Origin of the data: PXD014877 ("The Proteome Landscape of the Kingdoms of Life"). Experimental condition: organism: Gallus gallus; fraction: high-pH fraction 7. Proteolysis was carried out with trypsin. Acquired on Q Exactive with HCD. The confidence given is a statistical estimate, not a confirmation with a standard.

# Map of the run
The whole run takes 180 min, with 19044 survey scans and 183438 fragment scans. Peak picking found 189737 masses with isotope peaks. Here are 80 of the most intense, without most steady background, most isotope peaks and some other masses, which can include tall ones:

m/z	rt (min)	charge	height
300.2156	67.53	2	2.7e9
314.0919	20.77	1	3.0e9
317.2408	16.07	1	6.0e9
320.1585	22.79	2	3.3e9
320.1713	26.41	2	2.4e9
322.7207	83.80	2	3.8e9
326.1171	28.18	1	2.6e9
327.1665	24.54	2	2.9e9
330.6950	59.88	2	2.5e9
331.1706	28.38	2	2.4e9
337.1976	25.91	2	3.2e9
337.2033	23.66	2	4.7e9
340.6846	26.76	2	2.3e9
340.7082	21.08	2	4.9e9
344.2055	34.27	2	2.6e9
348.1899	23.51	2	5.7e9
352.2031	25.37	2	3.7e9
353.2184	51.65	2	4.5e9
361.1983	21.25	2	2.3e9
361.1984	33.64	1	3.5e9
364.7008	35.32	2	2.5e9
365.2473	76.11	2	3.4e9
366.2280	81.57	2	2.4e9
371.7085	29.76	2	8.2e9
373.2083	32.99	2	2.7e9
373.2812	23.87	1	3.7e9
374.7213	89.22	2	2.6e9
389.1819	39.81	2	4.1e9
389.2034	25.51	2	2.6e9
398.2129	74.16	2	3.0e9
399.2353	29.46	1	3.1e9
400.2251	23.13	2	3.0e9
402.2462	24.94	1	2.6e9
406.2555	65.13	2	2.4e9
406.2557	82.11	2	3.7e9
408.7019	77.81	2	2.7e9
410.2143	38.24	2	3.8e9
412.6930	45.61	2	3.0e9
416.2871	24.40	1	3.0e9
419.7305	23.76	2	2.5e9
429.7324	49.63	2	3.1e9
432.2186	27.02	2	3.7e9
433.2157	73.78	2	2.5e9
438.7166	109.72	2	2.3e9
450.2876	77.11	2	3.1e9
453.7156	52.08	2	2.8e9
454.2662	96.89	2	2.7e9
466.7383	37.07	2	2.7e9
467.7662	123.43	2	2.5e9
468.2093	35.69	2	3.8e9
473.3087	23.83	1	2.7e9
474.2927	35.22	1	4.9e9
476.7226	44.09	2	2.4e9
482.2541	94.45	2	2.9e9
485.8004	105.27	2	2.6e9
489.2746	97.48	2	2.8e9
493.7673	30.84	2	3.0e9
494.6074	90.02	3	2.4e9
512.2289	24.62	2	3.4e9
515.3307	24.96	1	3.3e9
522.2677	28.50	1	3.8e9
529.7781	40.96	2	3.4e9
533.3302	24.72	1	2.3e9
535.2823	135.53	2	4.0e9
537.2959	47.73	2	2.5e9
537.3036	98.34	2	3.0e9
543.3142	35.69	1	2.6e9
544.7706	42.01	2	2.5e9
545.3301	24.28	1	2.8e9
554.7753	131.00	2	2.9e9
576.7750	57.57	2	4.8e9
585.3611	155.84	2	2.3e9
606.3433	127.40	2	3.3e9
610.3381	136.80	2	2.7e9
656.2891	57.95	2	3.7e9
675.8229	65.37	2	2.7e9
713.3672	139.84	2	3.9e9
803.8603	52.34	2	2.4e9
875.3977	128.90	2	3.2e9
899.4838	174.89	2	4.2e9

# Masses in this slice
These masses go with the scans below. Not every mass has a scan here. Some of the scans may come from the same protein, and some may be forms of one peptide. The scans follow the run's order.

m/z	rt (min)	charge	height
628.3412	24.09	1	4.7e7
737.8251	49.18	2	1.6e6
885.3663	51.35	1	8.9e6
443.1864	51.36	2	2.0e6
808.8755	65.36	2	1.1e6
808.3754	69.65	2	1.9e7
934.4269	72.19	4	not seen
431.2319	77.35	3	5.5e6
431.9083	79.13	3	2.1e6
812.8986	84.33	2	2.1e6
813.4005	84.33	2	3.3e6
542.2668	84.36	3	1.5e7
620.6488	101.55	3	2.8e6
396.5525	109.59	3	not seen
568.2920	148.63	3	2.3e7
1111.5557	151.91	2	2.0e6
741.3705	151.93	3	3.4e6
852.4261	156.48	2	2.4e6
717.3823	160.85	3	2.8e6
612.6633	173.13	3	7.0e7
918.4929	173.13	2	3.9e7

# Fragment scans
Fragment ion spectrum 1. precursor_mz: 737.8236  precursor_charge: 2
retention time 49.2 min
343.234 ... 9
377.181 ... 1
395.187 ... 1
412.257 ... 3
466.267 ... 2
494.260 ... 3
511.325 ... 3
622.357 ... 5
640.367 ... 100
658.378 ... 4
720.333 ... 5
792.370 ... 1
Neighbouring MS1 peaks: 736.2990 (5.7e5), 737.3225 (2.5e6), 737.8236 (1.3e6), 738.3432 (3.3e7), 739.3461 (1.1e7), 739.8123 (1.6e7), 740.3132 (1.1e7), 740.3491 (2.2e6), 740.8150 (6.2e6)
Peak assignments:
792.370 → y7
First choice: YEEM[Oxidation]ISAEEQTK selected as M+1 [toss-up, 60%]

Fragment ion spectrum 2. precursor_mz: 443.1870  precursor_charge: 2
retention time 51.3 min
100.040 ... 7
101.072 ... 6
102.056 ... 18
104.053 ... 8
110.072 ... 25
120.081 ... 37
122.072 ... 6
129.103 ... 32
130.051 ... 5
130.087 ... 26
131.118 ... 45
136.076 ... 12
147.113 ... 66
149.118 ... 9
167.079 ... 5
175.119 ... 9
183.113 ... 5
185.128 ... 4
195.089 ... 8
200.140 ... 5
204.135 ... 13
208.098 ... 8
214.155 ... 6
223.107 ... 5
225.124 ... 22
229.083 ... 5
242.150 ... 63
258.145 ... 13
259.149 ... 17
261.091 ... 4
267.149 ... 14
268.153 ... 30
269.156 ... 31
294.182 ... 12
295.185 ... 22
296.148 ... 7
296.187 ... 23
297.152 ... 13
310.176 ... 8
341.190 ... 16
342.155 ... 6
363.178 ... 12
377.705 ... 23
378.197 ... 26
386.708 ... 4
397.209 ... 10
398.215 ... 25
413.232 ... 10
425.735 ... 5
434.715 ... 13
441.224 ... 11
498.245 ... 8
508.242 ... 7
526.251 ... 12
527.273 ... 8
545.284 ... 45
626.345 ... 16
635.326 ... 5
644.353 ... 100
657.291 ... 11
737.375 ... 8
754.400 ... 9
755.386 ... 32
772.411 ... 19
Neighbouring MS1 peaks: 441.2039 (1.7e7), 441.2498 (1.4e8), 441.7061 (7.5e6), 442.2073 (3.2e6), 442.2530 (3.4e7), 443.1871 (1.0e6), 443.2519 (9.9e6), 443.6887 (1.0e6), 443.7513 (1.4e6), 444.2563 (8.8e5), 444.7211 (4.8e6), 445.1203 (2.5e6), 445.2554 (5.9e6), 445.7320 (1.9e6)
Peak assignments:
147.113 → y1 +K
310.176 → y2 +Y
397.209 → y3 +S
526.251 → y4 +E
657.291 → y5 +M
100.040 → b1 +[Acetyl]-G
229.083 → b2 +E
129.103 → y1-H2O
130.087 → y1-NH3
508.242 → y4-H2O
102.056 → imm. E
104.053 → imm. M
136.076 → imm. Y
First choice: [Acetyl]-GEMESYK [near certain, 99%]

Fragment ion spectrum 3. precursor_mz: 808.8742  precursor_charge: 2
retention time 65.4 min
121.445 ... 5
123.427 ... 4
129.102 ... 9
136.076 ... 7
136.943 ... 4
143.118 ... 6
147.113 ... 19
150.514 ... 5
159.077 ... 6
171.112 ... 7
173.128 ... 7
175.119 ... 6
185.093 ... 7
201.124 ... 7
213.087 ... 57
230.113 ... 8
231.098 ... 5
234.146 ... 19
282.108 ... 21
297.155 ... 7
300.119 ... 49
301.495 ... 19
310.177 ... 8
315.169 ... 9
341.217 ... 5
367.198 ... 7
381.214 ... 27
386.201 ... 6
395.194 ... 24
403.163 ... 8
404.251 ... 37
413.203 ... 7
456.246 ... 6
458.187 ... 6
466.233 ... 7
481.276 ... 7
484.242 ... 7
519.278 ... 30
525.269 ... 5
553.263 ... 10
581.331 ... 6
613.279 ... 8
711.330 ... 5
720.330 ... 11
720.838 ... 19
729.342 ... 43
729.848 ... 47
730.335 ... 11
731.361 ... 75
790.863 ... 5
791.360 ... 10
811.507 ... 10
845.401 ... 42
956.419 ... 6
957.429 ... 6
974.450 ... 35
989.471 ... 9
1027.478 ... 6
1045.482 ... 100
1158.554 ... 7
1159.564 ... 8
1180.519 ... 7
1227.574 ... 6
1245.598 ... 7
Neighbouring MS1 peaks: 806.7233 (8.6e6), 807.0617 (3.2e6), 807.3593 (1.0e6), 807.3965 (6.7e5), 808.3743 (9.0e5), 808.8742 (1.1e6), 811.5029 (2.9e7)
Peak assignments:
147.113 → y1 +K
234.146 → y2 +S
404.251 → y4 +GI
519.278 → y5 +D
731.361 → y7 +PD
845.401 → y8 +N
974.450 → y9 +E
1045.482 → y10 +A
1245.598 → y12 +SI
729.342 → y14++ +PD
159.077 → b2 +AS
458.187 → b5 +PDS
129.102 → y1-H2O
1027.478 → y10-H2O
720.330 → y14-H2O++
553.263 → b6-H2O
143.118 → internal GI-CO
171.112 → internal GI
173.128 → internal SI-CO
185.093 → internal SP
201.124 → internal SI
213.087 → internal PD
282.108 → internal SPD-H2O
300.119 → internal SPD
413.203 → internal PDSI
484.242 → internal PDSIA
720.838 → y14-H2O++ iso1
729.848 → y14++ iso1
First choice: ASPDSIAENPDDGISK selected as M+1 [near certain, 99%]

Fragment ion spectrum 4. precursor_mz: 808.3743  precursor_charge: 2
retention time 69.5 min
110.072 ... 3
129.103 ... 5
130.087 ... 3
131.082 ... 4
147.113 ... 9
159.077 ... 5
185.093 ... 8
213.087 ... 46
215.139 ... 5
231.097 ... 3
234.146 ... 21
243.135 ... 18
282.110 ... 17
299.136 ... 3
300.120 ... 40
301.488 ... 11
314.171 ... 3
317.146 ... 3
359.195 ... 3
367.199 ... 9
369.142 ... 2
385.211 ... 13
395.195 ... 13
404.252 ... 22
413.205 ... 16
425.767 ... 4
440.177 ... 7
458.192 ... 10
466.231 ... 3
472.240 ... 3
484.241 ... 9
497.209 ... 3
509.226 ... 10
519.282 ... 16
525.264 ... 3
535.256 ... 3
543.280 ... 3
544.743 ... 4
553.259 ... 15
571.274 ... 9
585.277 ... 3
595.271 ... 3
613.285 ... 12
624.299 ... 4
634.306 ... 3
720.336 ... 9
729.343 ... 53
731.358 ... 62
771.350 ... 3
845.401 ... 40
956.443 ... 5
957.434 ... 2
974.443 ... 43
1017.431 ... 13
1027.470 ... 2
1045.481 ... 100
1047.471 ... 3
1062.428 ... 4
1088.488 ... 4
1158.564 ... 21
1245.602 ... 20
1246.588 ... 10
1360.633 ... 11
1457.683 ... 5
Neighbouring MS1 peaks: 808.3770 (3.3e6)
Peak assignments:
147.113 → y1 +K
234.146 → y2 +S
404.252 → y4 +GI
519.282 → y5 +D
634.306 → y6 +D
731.358 → y7 +P
845.401 → y8 +N
974.443 → y9 +E
1045.481 → y10 +A
1158.564 → y11 +I
1245.602 → y12 +S
1360.633 → y13 +D
1457.683 → y14 +P
729.343 → y14++
159.077 → b2 +AS
458.192 → b5 +PDS
571.274 → b6 +I
771.350 → b8 +AE
129.103 → y1-H2O
130.087 → y1-NH3
956.443 → y9-H2O
1027.470 → y10-H2O
720.336 → y14-H2O++
440.177 → b5-H2O
553.259 → b6-H2O
624.299 → b7-H2O
131.082 → a2
543.280 → a6
185.093 → internal SP
213.087 → internal PD
282.110 → internal SPD-H2O
300.120 → internal SPD
314.171 → internal IAE
413.205 → internal PDSI
484.241 → internal PDSIA
613.285 → internal PDSIAE
First choice: ASPDSIAENPDDGISK [near certain, 99%]

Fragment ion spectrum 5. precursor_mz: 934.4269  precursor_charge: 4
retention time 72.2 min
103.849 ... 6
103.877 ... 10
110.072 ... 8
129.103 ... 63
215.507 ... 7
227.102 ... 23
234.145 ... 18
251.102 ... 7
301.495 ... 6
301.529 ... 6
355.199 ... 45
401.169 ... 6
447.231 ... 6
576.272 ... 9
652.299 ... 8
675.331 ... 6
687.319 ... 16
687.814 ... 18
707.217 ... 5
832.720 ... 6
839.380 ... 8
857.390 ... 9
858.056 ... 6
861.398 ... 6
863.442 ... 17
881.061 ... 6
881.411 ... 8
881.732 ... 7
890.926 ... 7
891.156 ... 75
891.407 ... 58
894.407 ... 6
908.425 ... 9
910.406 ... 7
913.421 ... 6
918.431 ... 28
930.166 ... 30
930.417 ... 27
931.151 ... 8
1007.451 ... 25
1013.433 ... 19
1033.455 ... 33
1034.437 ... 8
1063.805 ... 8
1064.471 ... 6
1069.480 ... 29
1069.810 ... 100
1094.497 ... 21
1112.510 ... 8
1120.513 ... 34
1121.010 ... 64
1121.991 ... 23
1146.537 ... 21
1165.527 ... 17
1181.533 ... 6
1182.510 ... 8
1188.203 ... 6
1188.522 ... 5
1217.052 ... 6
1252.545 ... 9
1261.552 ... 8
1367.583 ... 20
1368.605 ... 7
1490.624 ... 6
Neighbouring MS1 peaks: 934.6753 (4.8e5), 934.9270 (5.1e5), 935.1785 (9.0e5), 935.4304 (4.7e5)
Peak assignments: nothing assigned
First choice: unassigned

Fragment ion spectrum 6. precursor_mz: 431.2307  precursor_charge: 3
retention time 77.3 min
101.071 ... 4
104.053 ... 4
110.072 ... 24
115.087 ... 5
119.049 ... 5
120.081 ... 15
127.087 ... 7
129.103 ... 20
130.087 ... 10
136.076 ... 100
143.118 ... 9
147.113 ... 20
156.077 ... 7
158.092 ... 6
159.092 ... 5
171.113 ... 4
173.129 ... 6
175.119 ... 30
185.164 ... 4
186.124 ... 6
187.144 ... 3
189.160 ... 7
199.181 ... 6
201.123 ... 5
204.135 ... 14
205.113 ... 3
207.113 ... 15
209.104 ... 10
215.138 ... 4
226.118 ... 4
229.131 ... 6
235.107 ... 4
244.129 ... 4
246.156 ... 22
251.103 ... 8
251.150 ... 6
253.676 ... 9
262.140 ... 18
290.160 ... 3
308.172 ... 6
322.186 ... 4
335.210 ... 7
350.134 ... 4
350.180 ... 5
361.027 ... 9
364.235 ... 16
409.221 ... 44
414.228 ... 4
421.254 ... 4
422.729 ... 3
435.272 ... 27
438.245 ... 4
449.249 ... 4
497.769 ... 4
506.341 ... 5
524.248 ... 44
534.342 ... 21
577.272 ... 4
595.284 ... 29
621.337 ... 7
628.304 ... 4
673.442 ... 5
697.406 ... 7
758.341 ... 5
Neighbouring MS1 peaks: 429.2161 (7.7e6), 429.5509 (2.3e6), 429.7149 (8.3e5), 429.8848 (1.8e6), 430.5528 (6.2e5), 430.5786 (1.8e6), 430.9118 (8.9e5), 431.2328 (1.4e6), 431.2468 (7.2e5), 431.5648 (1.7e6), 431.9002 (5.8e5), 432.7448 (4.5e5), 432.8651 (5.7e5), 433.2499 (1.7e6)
Peak assignments:
175.119 → y1 +R
246.156 → y2 +A
409.221 → y3 +Y
205.113 → y3++
524.248 → y4 +D
595.284 → y5 +A
758.341 → y6 +Y
364.235 → b3 +LIH
435.272 → b4 +A
534.342 → b5 +V
697.406 → b6 +Y
158.092 → y1-NH3
229.131 → y2-NH3
577.272 → y5-H2O
199.181 → a2
143.118 → internal AV-CO
171.113 → internal AV
207.113 → internal YA-CO
209.104 → internal HA
235.107 → internal YA
251.150 → internal IH
308.172 → internal HAV
322.186 → internal IHA
350.134 → internal YAD
421.254 → internal IHAV
110.072 → imm. H
136.076 → imm. Y
First choice: LIHAVYADYAR [near certain, 99%]

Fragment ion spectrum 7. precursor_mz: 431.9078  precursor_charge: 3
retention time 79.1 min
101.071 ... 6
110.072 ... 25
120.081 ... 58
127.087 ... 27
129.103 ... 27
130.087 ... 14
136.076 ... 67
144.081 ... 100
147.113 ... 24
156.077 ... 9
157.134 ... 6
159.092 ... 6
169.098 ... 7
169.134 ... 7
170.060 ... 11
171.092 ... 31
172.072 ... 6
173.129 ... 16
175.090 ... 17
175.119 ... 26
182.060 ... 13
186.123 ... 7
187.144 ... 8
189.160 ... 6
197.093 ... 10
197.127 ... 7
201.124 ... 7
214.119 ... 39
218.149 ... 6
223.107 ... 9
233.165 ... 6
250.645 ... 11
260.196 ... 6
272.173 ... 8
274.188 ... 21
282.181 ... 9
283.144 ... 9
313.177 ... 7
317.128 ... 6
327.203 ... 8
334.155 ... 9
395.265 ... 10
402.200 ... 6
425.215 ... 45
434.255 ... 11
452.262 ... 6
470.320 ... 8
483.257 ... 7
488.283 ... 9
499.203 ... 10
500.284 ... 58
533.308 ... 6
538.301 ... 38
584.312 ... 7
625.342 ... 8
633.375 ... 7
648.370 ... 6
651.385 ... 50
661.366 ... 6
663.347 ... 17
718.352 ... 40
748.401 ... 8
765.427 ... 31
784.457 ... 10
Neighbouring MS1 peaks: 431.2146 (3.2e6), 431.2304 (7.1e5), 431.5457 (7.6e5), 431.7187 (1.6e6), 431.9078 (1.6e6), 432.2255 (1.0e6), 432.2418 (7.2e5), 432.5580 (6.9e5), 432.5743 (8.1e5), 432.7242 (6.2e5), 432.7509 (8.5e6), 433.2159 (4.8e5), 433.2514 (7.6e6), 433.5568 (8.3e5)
Peak assignments:
175.119 → y1 +R
272.173 → y2 +P
186.123 → y3++ +V
784.457 → y7
452.262 → y8-H2O++
175.090 → a2
110.072 → imm. H
First choice: AMIGHTNVVVPR [long shot, 25%]; or VPLDQLQEPVR [long shot, 10%]
Different peptides fit this precursor.

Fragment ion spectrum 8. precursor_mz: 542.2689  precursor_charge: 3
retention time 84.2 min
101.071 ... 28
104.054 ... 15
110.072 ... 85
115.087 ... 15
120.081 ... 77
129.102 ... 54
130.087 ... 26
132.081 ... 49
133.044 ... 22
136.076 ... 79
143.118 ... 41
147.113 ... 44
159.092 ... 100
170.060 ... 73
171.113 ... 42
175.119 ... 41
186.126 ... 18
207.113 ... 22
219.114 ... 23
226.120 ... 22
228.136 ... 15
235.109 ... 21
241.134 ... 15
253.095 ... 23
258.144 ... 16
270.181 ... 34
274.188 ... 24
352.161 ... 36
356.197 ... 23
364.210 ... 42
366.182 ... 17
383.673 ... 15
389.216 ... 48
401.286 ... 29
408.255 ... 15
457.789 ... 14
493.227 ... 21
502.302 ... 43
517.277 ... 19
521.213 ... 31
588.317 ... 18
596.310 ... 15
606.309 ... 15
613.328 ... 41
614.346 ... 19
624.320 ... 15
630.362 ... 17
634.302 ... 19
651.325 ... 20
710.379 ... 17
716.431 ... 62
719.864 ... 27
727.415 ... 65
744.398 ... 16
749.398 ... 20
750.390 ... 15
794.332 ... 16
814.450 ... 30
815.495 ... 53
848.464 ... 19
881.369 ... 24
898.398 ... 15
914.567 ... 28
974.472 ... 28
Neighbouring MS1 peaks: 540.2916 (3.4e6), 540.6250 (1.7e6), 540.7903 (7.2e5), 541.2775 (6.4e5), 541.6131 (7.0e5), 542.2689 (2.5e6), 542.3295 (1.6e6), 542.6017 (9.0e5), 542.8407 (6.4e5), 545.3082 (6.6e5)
Peak assignments:
147.113 → y1 +K
389.216 → y3 +NQ
502.302 → y4 +I
630.362 → y5 +Q
727.415 → y6 +P
364.210 → y6++
814.450 → y7 +S
974.472 → y8 +C[Carbamidomethyl]
719.864 → y12++
651.325 → b5
898.398 → b7 +C[Carbamidomethyl]S
129.102 → y1-H2O
130.087 → y1-NH3
258.144 → y2-NH3
613.328 → y5-NH3
710.379 → y6-NH3
352.161 → internal VDH
356.197 → internal QIN
366.182 → internal DHL
101.071 → imm. Q
110.072 → imm. H
133.044 → imm. C(cam)
159.092 → imm. W
First choice: WVDHLC[Carbamidomethyl]SPQINQK [near certain, 99%]

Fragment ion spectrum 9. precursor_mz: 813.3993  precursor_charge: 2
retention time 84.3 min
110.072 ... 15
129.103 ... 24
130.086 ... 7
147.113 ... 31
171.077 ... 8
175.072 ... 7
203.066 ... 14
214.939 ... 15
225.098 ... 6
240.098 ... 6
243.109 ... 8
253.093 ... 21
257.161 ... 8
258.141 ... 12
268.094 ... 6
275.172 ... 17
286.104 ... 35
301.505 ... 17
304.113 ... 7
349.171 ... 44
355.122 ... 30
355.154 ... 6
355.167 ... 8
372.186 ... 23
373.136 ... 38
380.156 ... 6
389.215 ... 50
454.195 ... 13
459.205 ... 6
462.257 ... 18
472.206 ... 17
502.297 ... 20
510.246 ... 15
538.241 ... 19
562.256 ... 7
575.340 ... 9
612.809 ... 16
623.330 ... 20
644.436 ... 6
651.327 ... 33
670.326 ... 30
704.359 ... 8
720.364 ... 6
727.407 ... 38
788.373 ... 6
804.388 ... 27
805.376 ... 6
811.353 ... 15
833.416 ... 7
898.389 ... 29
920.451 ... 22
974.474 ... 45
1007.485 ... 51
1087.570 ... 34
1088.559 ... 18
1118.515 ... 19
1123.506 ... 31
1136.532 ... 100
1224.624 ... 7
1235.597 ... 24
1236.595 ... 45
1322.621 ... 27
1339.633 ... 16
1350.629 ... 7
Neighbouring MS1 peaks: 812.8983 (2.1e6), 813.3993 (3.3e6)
Peak assignments:
147.113 → y1 +K
275.172 → y2 +Q
389.215 → y3 +N
502.297 → y4 +I
727.407 → y6 +PQ
974.474 → y8 +C[Carbamidomethyl]S
1087.570 → y9 +L
1224.624 → y10 +H
612.809 → y10++
1339.633 → y11 +D
670.326 → y11++
538.241 → b4
651.327 → b5 +L
811.353 → b6 +C[Carbamidomethyl]
898.389 → b7 +S
1123.506 → b9 +PQ
562.256 → b9++
1236.595 → b10 +I
1350.629 → b11 +N
129.103 → y1-H2O
130.086 → y1-NH3
257.161 → y2-H2O
258.141 → y2-NH3
372.186 → y3-NH3
1322.621 → y11-NH3
510.246 → a4
623.330 → a5
804.388 → parent-NH3++
225.098 → internal DH-CO
243.109 → internal NQ
253.093 → internal DH
110.072 → imm. H
First choice: WVDHLC[Carbamidomethyl]SPQINQK selected as M+1 [near certain, 99%]

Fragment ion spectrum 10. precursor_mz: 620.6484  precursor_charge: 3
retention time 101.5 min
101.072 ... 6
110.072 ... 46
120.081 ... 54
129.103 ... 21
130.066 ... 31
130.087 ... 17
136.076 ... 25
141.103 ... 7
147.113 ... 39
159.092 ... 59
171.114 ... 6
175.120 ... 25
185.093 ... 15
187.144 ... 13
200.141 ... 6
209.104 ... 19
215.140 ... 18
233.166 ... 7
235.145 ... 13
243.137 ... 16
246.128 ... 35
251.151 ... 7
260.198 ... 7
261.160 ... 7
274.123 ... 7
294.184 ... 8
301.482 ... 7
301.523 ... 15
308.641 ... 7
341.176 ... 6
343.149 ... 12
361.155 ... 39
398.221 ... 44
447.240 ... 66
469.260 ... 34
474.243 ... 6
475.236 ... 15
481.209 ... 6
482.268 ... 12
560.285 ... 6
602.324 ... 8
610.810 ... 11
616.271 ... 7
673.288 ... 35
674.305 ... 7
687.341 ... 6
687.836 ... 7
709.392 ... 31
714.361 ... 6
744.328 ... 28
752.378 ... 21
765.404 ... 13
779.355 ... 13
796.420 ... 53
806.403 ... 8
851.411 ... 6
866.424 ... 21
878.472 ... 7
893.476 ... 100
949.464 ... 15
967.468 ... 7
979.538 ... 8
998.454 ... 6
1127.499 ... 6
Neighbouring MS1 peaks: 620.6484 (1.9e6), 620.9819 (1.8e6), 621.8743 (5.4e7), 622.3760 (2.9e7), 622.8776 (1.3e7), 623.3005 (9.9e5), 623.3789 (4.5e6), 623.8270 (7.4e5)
Peak assignments:
147.113 → y1 +K
294.184 → y2 +F
482.268 → y4 +ST
709.392 → y7 +GGI
796.420 → y8 +S
893.476 → y9 +P
447.240 → y9++
261.160 → b2 +IF
398.221 → b3 +H
469.260 → b4 +A
341.176 → b6++ +PN[Deamidated]
752.378 → b7 +A
866.424 → b8 +N
967.468 → b9 +T
129.103 → y1-H2O
130.087 → y1-NH3
687.341 → y14-H2O++
687.836 → y14-NH3++
949.464 → b9-H2O
475.236 → b9-H2O++
233.166 → a2
171.114 → internal GI
185.093 → internal PS
209.104 → internal HA
110.072 → imm. H
120.081 → imm. F
First choice: IFHAPN[Deamidated]ANTPSGGISTFK [very likely, 95%]

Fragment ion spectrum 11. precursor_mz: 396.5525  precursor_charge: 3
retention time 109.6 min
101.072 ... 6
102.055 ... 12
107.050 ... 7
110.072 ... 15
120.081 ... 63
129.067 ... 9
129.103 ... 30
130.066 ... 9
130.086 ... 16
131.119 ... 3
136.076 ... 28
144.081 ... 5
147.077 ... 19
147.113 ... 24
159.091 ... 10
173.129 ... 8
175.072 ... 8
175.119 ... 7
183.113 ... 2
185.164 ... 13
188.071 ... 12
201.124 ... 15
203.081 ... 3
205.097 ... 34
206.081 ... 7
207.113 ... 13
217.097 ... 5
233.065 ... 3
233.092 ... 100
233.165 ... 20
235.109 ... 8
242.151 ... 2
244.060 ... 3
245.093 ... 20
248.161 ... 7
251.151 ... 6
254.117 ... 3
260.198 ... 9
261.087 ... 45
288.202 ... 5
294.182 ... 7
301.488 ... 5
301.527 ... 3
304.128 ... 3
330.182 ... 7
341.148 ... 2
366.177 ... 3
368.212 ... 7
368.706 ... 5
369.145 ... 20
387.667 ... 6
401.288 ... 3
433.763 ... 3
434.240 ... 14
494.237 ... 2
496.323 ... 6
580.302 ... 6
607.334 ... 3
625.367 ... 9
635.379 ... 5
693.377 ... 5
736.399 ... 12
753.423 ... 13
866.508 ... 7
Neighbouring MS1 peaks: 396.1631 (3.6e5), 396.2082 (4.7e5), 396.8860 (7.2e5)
Peak assignments:
147.113 → y1 +K
260.198 → y2 +L
496.323 → y4 +VH
625.367 → y5 +E
753.423 → y6 +Q
866.508 → y7 +L
433.763 → y7++
175.072 → b2 +SS
129.103 → y1-H2O
130.086 → y1-NH3
736.399 → y6-NH3
368.212 → y6-H2O++
368.706 → y6-NH3++
304.128 → b3-H2O
147.077 → a2
366.177 → internal EVH
494.237 → internal QEVH
101.072 → imm. Q
102.055 → imm. E
110.072 → imm. H
120.081 → imm. F
First choice: SSFLQEVHLK [near certain, 98%]

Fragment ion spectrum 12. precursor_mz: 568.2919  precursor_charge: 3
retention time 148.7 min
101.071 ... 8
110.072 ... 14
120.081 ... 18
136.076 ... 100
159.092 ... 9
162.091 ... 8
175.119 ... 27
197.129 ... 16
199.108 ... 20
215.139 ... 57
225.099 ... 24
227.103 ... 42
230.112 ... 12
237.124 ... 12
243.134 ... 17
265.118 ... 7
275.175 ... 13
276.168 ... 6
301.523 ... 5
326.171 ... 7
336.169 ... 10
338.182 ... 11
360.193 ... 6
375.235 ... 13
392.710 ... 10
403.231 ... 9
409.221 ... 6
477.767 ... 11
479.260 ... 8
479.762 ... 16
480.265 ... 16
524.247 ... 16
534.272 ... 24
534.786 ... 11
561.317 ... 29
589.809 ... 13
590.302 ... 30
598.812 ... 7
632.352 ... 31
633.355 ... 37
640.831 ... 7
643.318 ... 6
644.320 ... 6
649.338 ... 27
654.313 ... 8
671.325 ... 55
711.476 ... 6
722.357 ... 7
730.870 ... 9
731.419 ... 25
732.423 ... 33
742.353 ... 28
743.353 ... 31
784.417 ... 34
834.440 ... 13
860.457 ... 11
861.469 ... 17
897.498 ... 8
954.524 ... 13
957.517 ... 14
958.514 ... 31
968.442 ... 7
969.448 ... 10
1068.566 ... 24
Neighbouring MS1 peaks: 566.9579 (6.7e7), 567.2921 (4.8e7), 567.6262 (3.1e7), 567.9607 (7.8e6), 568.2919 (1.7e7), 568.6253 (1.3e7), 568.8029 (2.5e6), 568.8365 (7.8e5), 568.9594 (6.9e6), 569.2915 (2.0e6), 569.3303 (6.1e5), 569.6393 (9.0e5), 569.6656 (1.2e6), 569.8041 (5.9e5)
Peak assignments:
175.119 → y1 +R
403.231 → y3 +LD
534.272 → y4 +M
671.325 → y5 +H
336.169 → y5++
784.417 → y6 +L
392.710 → y6++
897.498 → y7 +I
954.524 → y8 +G
477.767 → y8++
1068.566 → y9 +N
534.786 → y9++
598.812 → y10++ +Q
649.338 → y11++ +T
730.870 → y12++ +Y
243.134 → b2 +EL
589.809 → y10-H2O++
590.302 → y10-NH3++
640.831 → y11-NH3++
722.357 → y12-NH3++
215.139 → a2
230.112 → internal TQ
237.124 → internal YT-CO
265.118 → internal YT
101.071 → imm. Q
110.072 → imm. H
136.076 → imm. Y
First choice: ELYTQNGILHMLDR [near certain, 99%]

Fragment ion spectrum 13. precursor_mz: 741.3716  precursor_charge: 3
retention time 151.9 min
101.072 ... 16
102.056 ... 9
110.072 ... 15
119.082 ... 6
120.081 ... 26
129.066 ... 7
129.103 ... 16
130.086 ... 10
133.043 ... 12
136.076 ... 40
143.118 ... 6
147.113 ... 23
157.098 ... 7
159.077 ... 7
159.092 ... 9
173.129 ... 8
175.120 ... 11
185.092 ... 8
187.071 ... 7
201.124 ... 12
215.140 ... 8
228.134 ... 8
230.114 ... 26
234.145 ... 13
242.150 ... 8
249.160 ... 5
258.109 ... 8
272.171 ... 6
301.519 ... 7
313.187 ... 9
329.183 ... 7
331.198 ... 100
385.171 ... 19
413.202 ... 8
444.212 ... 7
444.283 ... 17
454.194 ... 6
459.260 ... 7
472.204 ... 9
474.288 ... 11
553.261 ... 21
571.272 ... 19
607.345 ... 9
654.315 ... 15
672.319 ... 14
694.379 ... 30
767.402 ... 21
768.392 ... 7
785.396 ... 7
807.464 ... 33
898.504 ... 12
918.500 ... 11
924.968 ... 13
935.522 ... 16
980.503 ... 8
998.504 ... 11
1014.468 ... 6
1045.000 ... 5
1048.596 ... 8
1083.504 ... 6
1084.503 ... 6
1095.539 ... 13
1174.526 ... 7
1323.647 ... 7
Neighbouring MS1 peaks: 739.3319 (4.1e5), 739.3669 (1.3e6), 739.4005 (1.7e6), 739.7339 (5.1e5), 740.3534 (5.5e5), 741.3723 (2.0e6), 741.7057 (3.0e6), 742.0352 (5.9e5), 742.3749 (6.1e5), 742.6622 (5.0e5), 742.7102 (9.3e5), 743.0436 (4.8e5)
Peak assignments:
147.113 → y1 +K
234.145 → y2 +S
331.198 → y3 +P
444.283 → y4 +L
607.345 → y5 +Y
694.379 → y6 +S
807.464 → y7 +L
935.522 → y8 +Q
1048.596 → y9 +L
1323.647 → y11 +DC[Carbamidomethyl]
185.092 → b2 +PS
385.171 → b4 +AE
472.204 → b5 +S
571.272 → b6 +V
672.319 → b7 +T
785.396 → b8 +L
1014.468 → b10 +ND
129.103 → y1-H2O
130.086 → y1-NH3
313.187 → y3-H2O
918.500 → y8-NH3
459.260 → y8-H2O++
454.194 → b5-H2O
553.261 → b6-H2O
654.315 → b7-H2O
767.402 → b8-H2O
157.098 → a2
228.134 → a3
444.212 → a5
159.077 → internal SA
173.129 → internal VT-CO
201.124 → internal VT
215.140 → internal TL
242.150 → internal LQ
329.183 → internal TLN
101.072 → imm. Q
102.056 → imm. E
133.043 → imm. C(cam)
136.076 → imm. Y
First choice: PSAESVTLNDC[Carbamidomethyl]LQLSYLPSK [near certain, 99%]

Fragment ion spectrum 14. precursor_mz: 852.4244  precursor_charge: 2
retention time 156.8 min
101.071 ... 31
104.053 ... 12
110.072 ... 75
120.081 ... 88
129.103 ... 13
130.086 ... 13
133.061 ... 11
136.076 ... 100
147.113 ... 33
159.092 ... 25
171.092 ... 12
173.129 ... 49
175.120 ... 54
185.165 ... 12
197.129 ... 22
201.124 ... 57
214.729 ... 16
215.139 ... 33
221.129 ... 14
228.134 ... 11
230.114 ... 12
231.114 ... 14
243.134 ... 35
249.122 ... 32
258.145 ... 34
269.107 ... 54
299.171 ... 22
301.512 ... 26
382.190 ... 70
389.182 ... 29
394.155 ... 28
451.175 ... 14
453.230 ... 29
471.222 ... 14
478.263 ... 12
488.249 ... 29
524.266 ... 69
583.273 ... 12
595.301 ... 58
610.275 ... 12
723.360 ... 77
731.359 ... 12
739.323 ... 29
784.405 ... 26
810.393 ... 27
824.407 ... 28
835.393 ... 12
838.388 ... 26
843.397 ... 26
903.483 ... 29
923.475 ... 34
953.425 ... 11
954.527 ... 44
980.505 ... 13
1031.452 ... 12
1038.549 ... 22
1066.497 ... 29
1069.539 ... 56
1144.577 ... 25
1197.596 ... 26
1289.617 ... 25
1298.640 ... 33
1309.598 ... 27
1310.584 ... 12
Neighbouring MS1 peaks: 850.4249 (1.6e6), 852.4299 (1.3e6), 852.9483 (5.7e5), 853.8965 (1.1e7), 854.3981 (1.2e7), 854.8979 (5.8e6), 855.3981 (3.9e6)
Compared with scan 12, the neutral mass is about 0.98 Da heavier. The peaks in common include scan 12's b2, y1, y6 and y8. Moved by the same mass, divided by the ion's charge: that scan's y9 to 1069.539, y12++ to 731.359.
Peak assignments:
175.120 → y1 +R
784.405 → y6
954.527 → y8 +GI
1069.539 → y9 +N[Deamidated]
1197.596 → y10 +Q
1298.640 → y11 +T
731.359 → y12++ +Y
243.134 → b2 +EL
215.139 → a2
382.190 → internal LHM
101.071 → imm. Q
104.053 → imm. M
110.072 → imm. H
136.076 → imm. Y
First choice: ELYTQN[Deamidated]GILHMLDR [near certain, 99%]

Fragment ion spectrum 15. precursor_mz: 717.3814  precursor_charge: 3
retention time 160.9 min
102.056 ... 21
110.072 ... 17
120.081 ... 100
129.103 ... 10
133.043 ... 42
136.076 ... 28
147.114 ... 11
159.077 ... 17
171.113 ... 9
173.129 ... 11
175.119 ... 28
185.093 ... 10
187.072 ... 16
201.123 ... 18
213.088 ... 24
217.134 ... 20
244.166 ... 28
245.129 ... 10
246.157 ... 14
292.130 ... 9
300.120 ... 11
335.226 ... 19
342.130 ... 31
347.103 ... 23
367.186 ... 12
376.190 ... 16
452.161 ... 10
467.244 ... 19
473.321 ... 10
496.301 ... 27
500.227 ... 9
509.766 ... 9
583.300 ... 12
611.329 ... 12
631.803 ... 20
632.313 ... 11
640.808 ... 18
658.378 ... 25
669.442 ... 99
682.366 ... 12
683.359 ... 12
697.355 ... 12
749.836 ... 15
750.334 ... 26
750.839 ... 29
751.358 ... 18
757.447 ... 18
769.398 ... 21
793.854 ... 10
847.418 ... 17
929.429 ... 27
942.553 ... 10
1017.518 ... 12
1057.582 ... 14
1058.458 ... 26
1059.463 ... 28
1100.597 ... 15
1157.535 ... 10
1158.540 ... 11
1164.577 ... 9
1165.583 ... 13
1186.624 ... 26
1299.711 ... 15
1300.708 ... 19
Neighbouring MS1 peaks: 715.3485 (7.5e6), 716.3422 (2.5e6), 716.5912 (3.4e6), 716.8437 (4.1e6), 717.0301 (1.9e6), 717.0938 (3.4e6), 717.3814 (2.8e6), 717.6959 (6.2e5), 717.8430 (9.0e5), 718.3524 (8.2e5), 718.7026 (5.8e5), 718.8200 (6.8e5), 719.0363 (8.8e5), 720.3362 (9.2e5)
Peak assignments:
147.114 → y1 +K
244.166 → y2 +P
658.378 → y6
757.447 → y7 +V
1100.597 → y10 +DDL
1300.708 → y12 +TV
376.190 → b6++
1165.583 → b10
583.300 → b10++
640.808 → b11++ +D
697.355 → b12++ +L
129.103 → y1-H2O
367.186 → b6-H2O++
467.244 → b8-H2O++
631.803 → b11-H2O++
102.056 → a1
110.072 → imm. H
First choice: EK[Carbamidomethyl]GLEHVTVDDLVAEITPK [toss-up, 50%]; or EKGLEH[Carbamidomethyl]VTVDDLVAEITPK [long shot, 20%]; or E[Carbamidomethyl]KGLEHVTVDDLVAEITPK [long shot, 10%]
Same sequence; the site is what is uncertain.

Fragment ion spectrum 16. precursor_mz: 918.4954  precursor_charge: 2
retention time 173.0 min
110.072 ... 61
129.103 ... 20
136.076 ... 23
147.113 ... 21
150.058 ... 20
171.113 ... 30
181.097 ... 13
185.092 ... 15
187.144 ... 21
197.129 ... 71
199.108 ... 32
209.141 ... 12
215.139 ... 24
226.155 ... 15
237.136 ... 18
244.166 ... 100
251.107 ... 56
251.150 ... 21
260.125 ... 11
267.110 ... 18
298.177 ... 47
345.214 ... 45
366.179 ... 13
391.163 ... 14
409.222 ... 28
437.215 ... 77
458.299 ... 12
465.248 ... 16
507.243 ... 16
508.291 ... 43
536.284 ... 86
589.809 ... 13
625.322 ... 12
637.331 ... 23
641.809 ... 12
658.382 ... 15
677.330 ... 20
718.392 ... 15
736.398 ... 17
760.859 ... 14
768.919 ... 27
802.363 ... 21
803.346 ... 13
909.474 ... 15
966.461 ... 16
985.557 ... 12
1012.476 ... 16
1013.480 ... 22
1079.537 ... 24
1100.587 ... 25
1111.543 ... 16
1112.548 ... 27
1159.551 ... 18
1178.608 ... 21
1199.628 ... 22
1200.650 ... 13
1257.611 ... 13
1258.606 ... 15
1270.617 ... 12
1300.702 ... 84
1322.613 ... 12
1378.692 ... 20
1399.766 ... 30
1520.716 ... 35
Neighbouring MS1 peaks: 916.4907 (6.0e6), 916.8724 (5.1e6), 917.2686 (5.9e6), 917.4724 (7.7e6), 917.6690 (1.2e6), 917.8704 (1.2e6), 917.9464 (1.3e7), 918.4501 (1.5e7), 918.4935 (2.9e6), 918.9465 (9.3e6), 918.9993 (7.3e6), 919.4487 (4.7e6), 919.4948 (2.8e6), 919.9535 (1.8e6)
Peak assignments:
147.113 → y1 +K
244.166 → y2 +P
345.214 → y3 +T
458.299 → y4 +I
658.382 → y6 +AE
985.557 → y9 +DLV
1100.587 → y10 +D
1300.702 → y12 +TV
1399.766 → y13 +V
768.919 → y14++ +H
171.113 → b2 +GL
437.215 → b4 +EH
536.284 → b5 +V
637.331 → b6 +T
736.398 → b7 +V
966.461 → b9 +DD
1079.537 → b10 +L
1178.608 → b11 +V
589.809 → b11++
625.322 → b12++ +A
1378.692 → b13 +E
129.103 → y1-H2O
226.155 → y2-H2O
718.392 → b7-H2O
409.222 → a4
508.291 → a5
181.097 → internal TP-H2O
187.144 → internal IT-CO
197.129 → internal IT-H2O
199.108 → internal TP
209.141 → internal HV-CO
215.139 → internal IT
237.136 → internal HV
267.110 → internal EH
366.179 → internal EHV
110.072 → imm. H
First choice: GLEHVTVDDLVAEITPK [near certain, 99%]

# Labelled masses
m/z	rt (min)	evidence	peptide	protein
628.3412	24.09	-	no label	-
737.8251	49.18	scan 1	YEEM[Oxidation]ISAEEQTK selected as M+1 (uncertain)	ADNP, if the peptide is right
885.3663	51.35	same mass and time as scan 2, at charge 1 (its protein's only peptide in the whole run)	[Acetyl]-GEMESYK	PDLIM7 (rests on one peptide)
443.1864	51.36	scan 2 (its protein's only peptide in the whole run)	[Acetyl]-GEMESYK	PDLIM7 (rests on one peptide)
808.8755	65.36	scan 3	ASPDSIAENPDDGISK selected as M+1	ADNP
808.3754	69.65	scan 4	ASPDSIAENPDDGISK	ADNP
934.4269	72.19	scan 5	no label	-
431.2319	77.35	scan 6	LIHAVYADYAR	WDR11
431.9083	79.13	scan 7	AMIGHTNVVVPR (only a guess)	ADNP, if the peptide is right
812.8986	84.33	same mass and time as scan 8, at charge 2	WVDHLC[Carbamidomethyl]SPQINQK	WDR11
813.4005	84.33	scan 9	WVDHLC[Carbamidomethyl]SPQINQK selected as M+1	WDR11
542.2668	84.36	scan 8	WVDHLC[Carbamidomethyl]SPQINQK	WDR11
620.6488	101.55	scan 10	IFHAPN[Deamidated]ANTPSGGISTFK	ADNP
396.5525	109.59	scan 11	SSFLQEVHLK	WDR11
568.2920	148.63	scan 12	ELYTQNGILHMLDR	SSU72
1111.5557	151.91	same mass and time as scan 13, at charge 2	PSAESVTLNDC[Carbamidomethyl]LQLSYLPSK	WDR11
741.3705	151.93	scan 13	PSAESVTLNDC[Carbamidomethyl]LQLSYLPSK	WDR11
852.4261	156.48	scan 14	ELYTQN[Deamidated]GILHMLDR	SSU72
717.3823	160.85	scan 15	EK[Carbamidomethyl]GLEHVTVDDLVAEITPK (only a guess)	ENY2, if the peptide is right
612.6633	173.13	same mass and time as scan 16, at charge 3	GLEHVTVDDLVAEITPK	ENY2
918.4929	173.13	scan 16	GLEHVTVDDLVAEITPK	ENY2

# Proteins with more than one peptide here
- Scans 3, 4 and 10: 2 peptides of Activity dependent neuroprotector homeobox (ADNP, A0A8V0YNF3). These scans cover residues 247-264 and 1022-1037 of its 1231 residues. Scans 1 and 7 may belong here too.
- Scans 6, 8, 9, 11 and 13: 4 peptides of WD repeat-containing protein 11 (WDR11, A0A8V0X592). These scans cover residues 227-246, 435-444, 1101-1113 and 1164-1174 of its 1213 residues.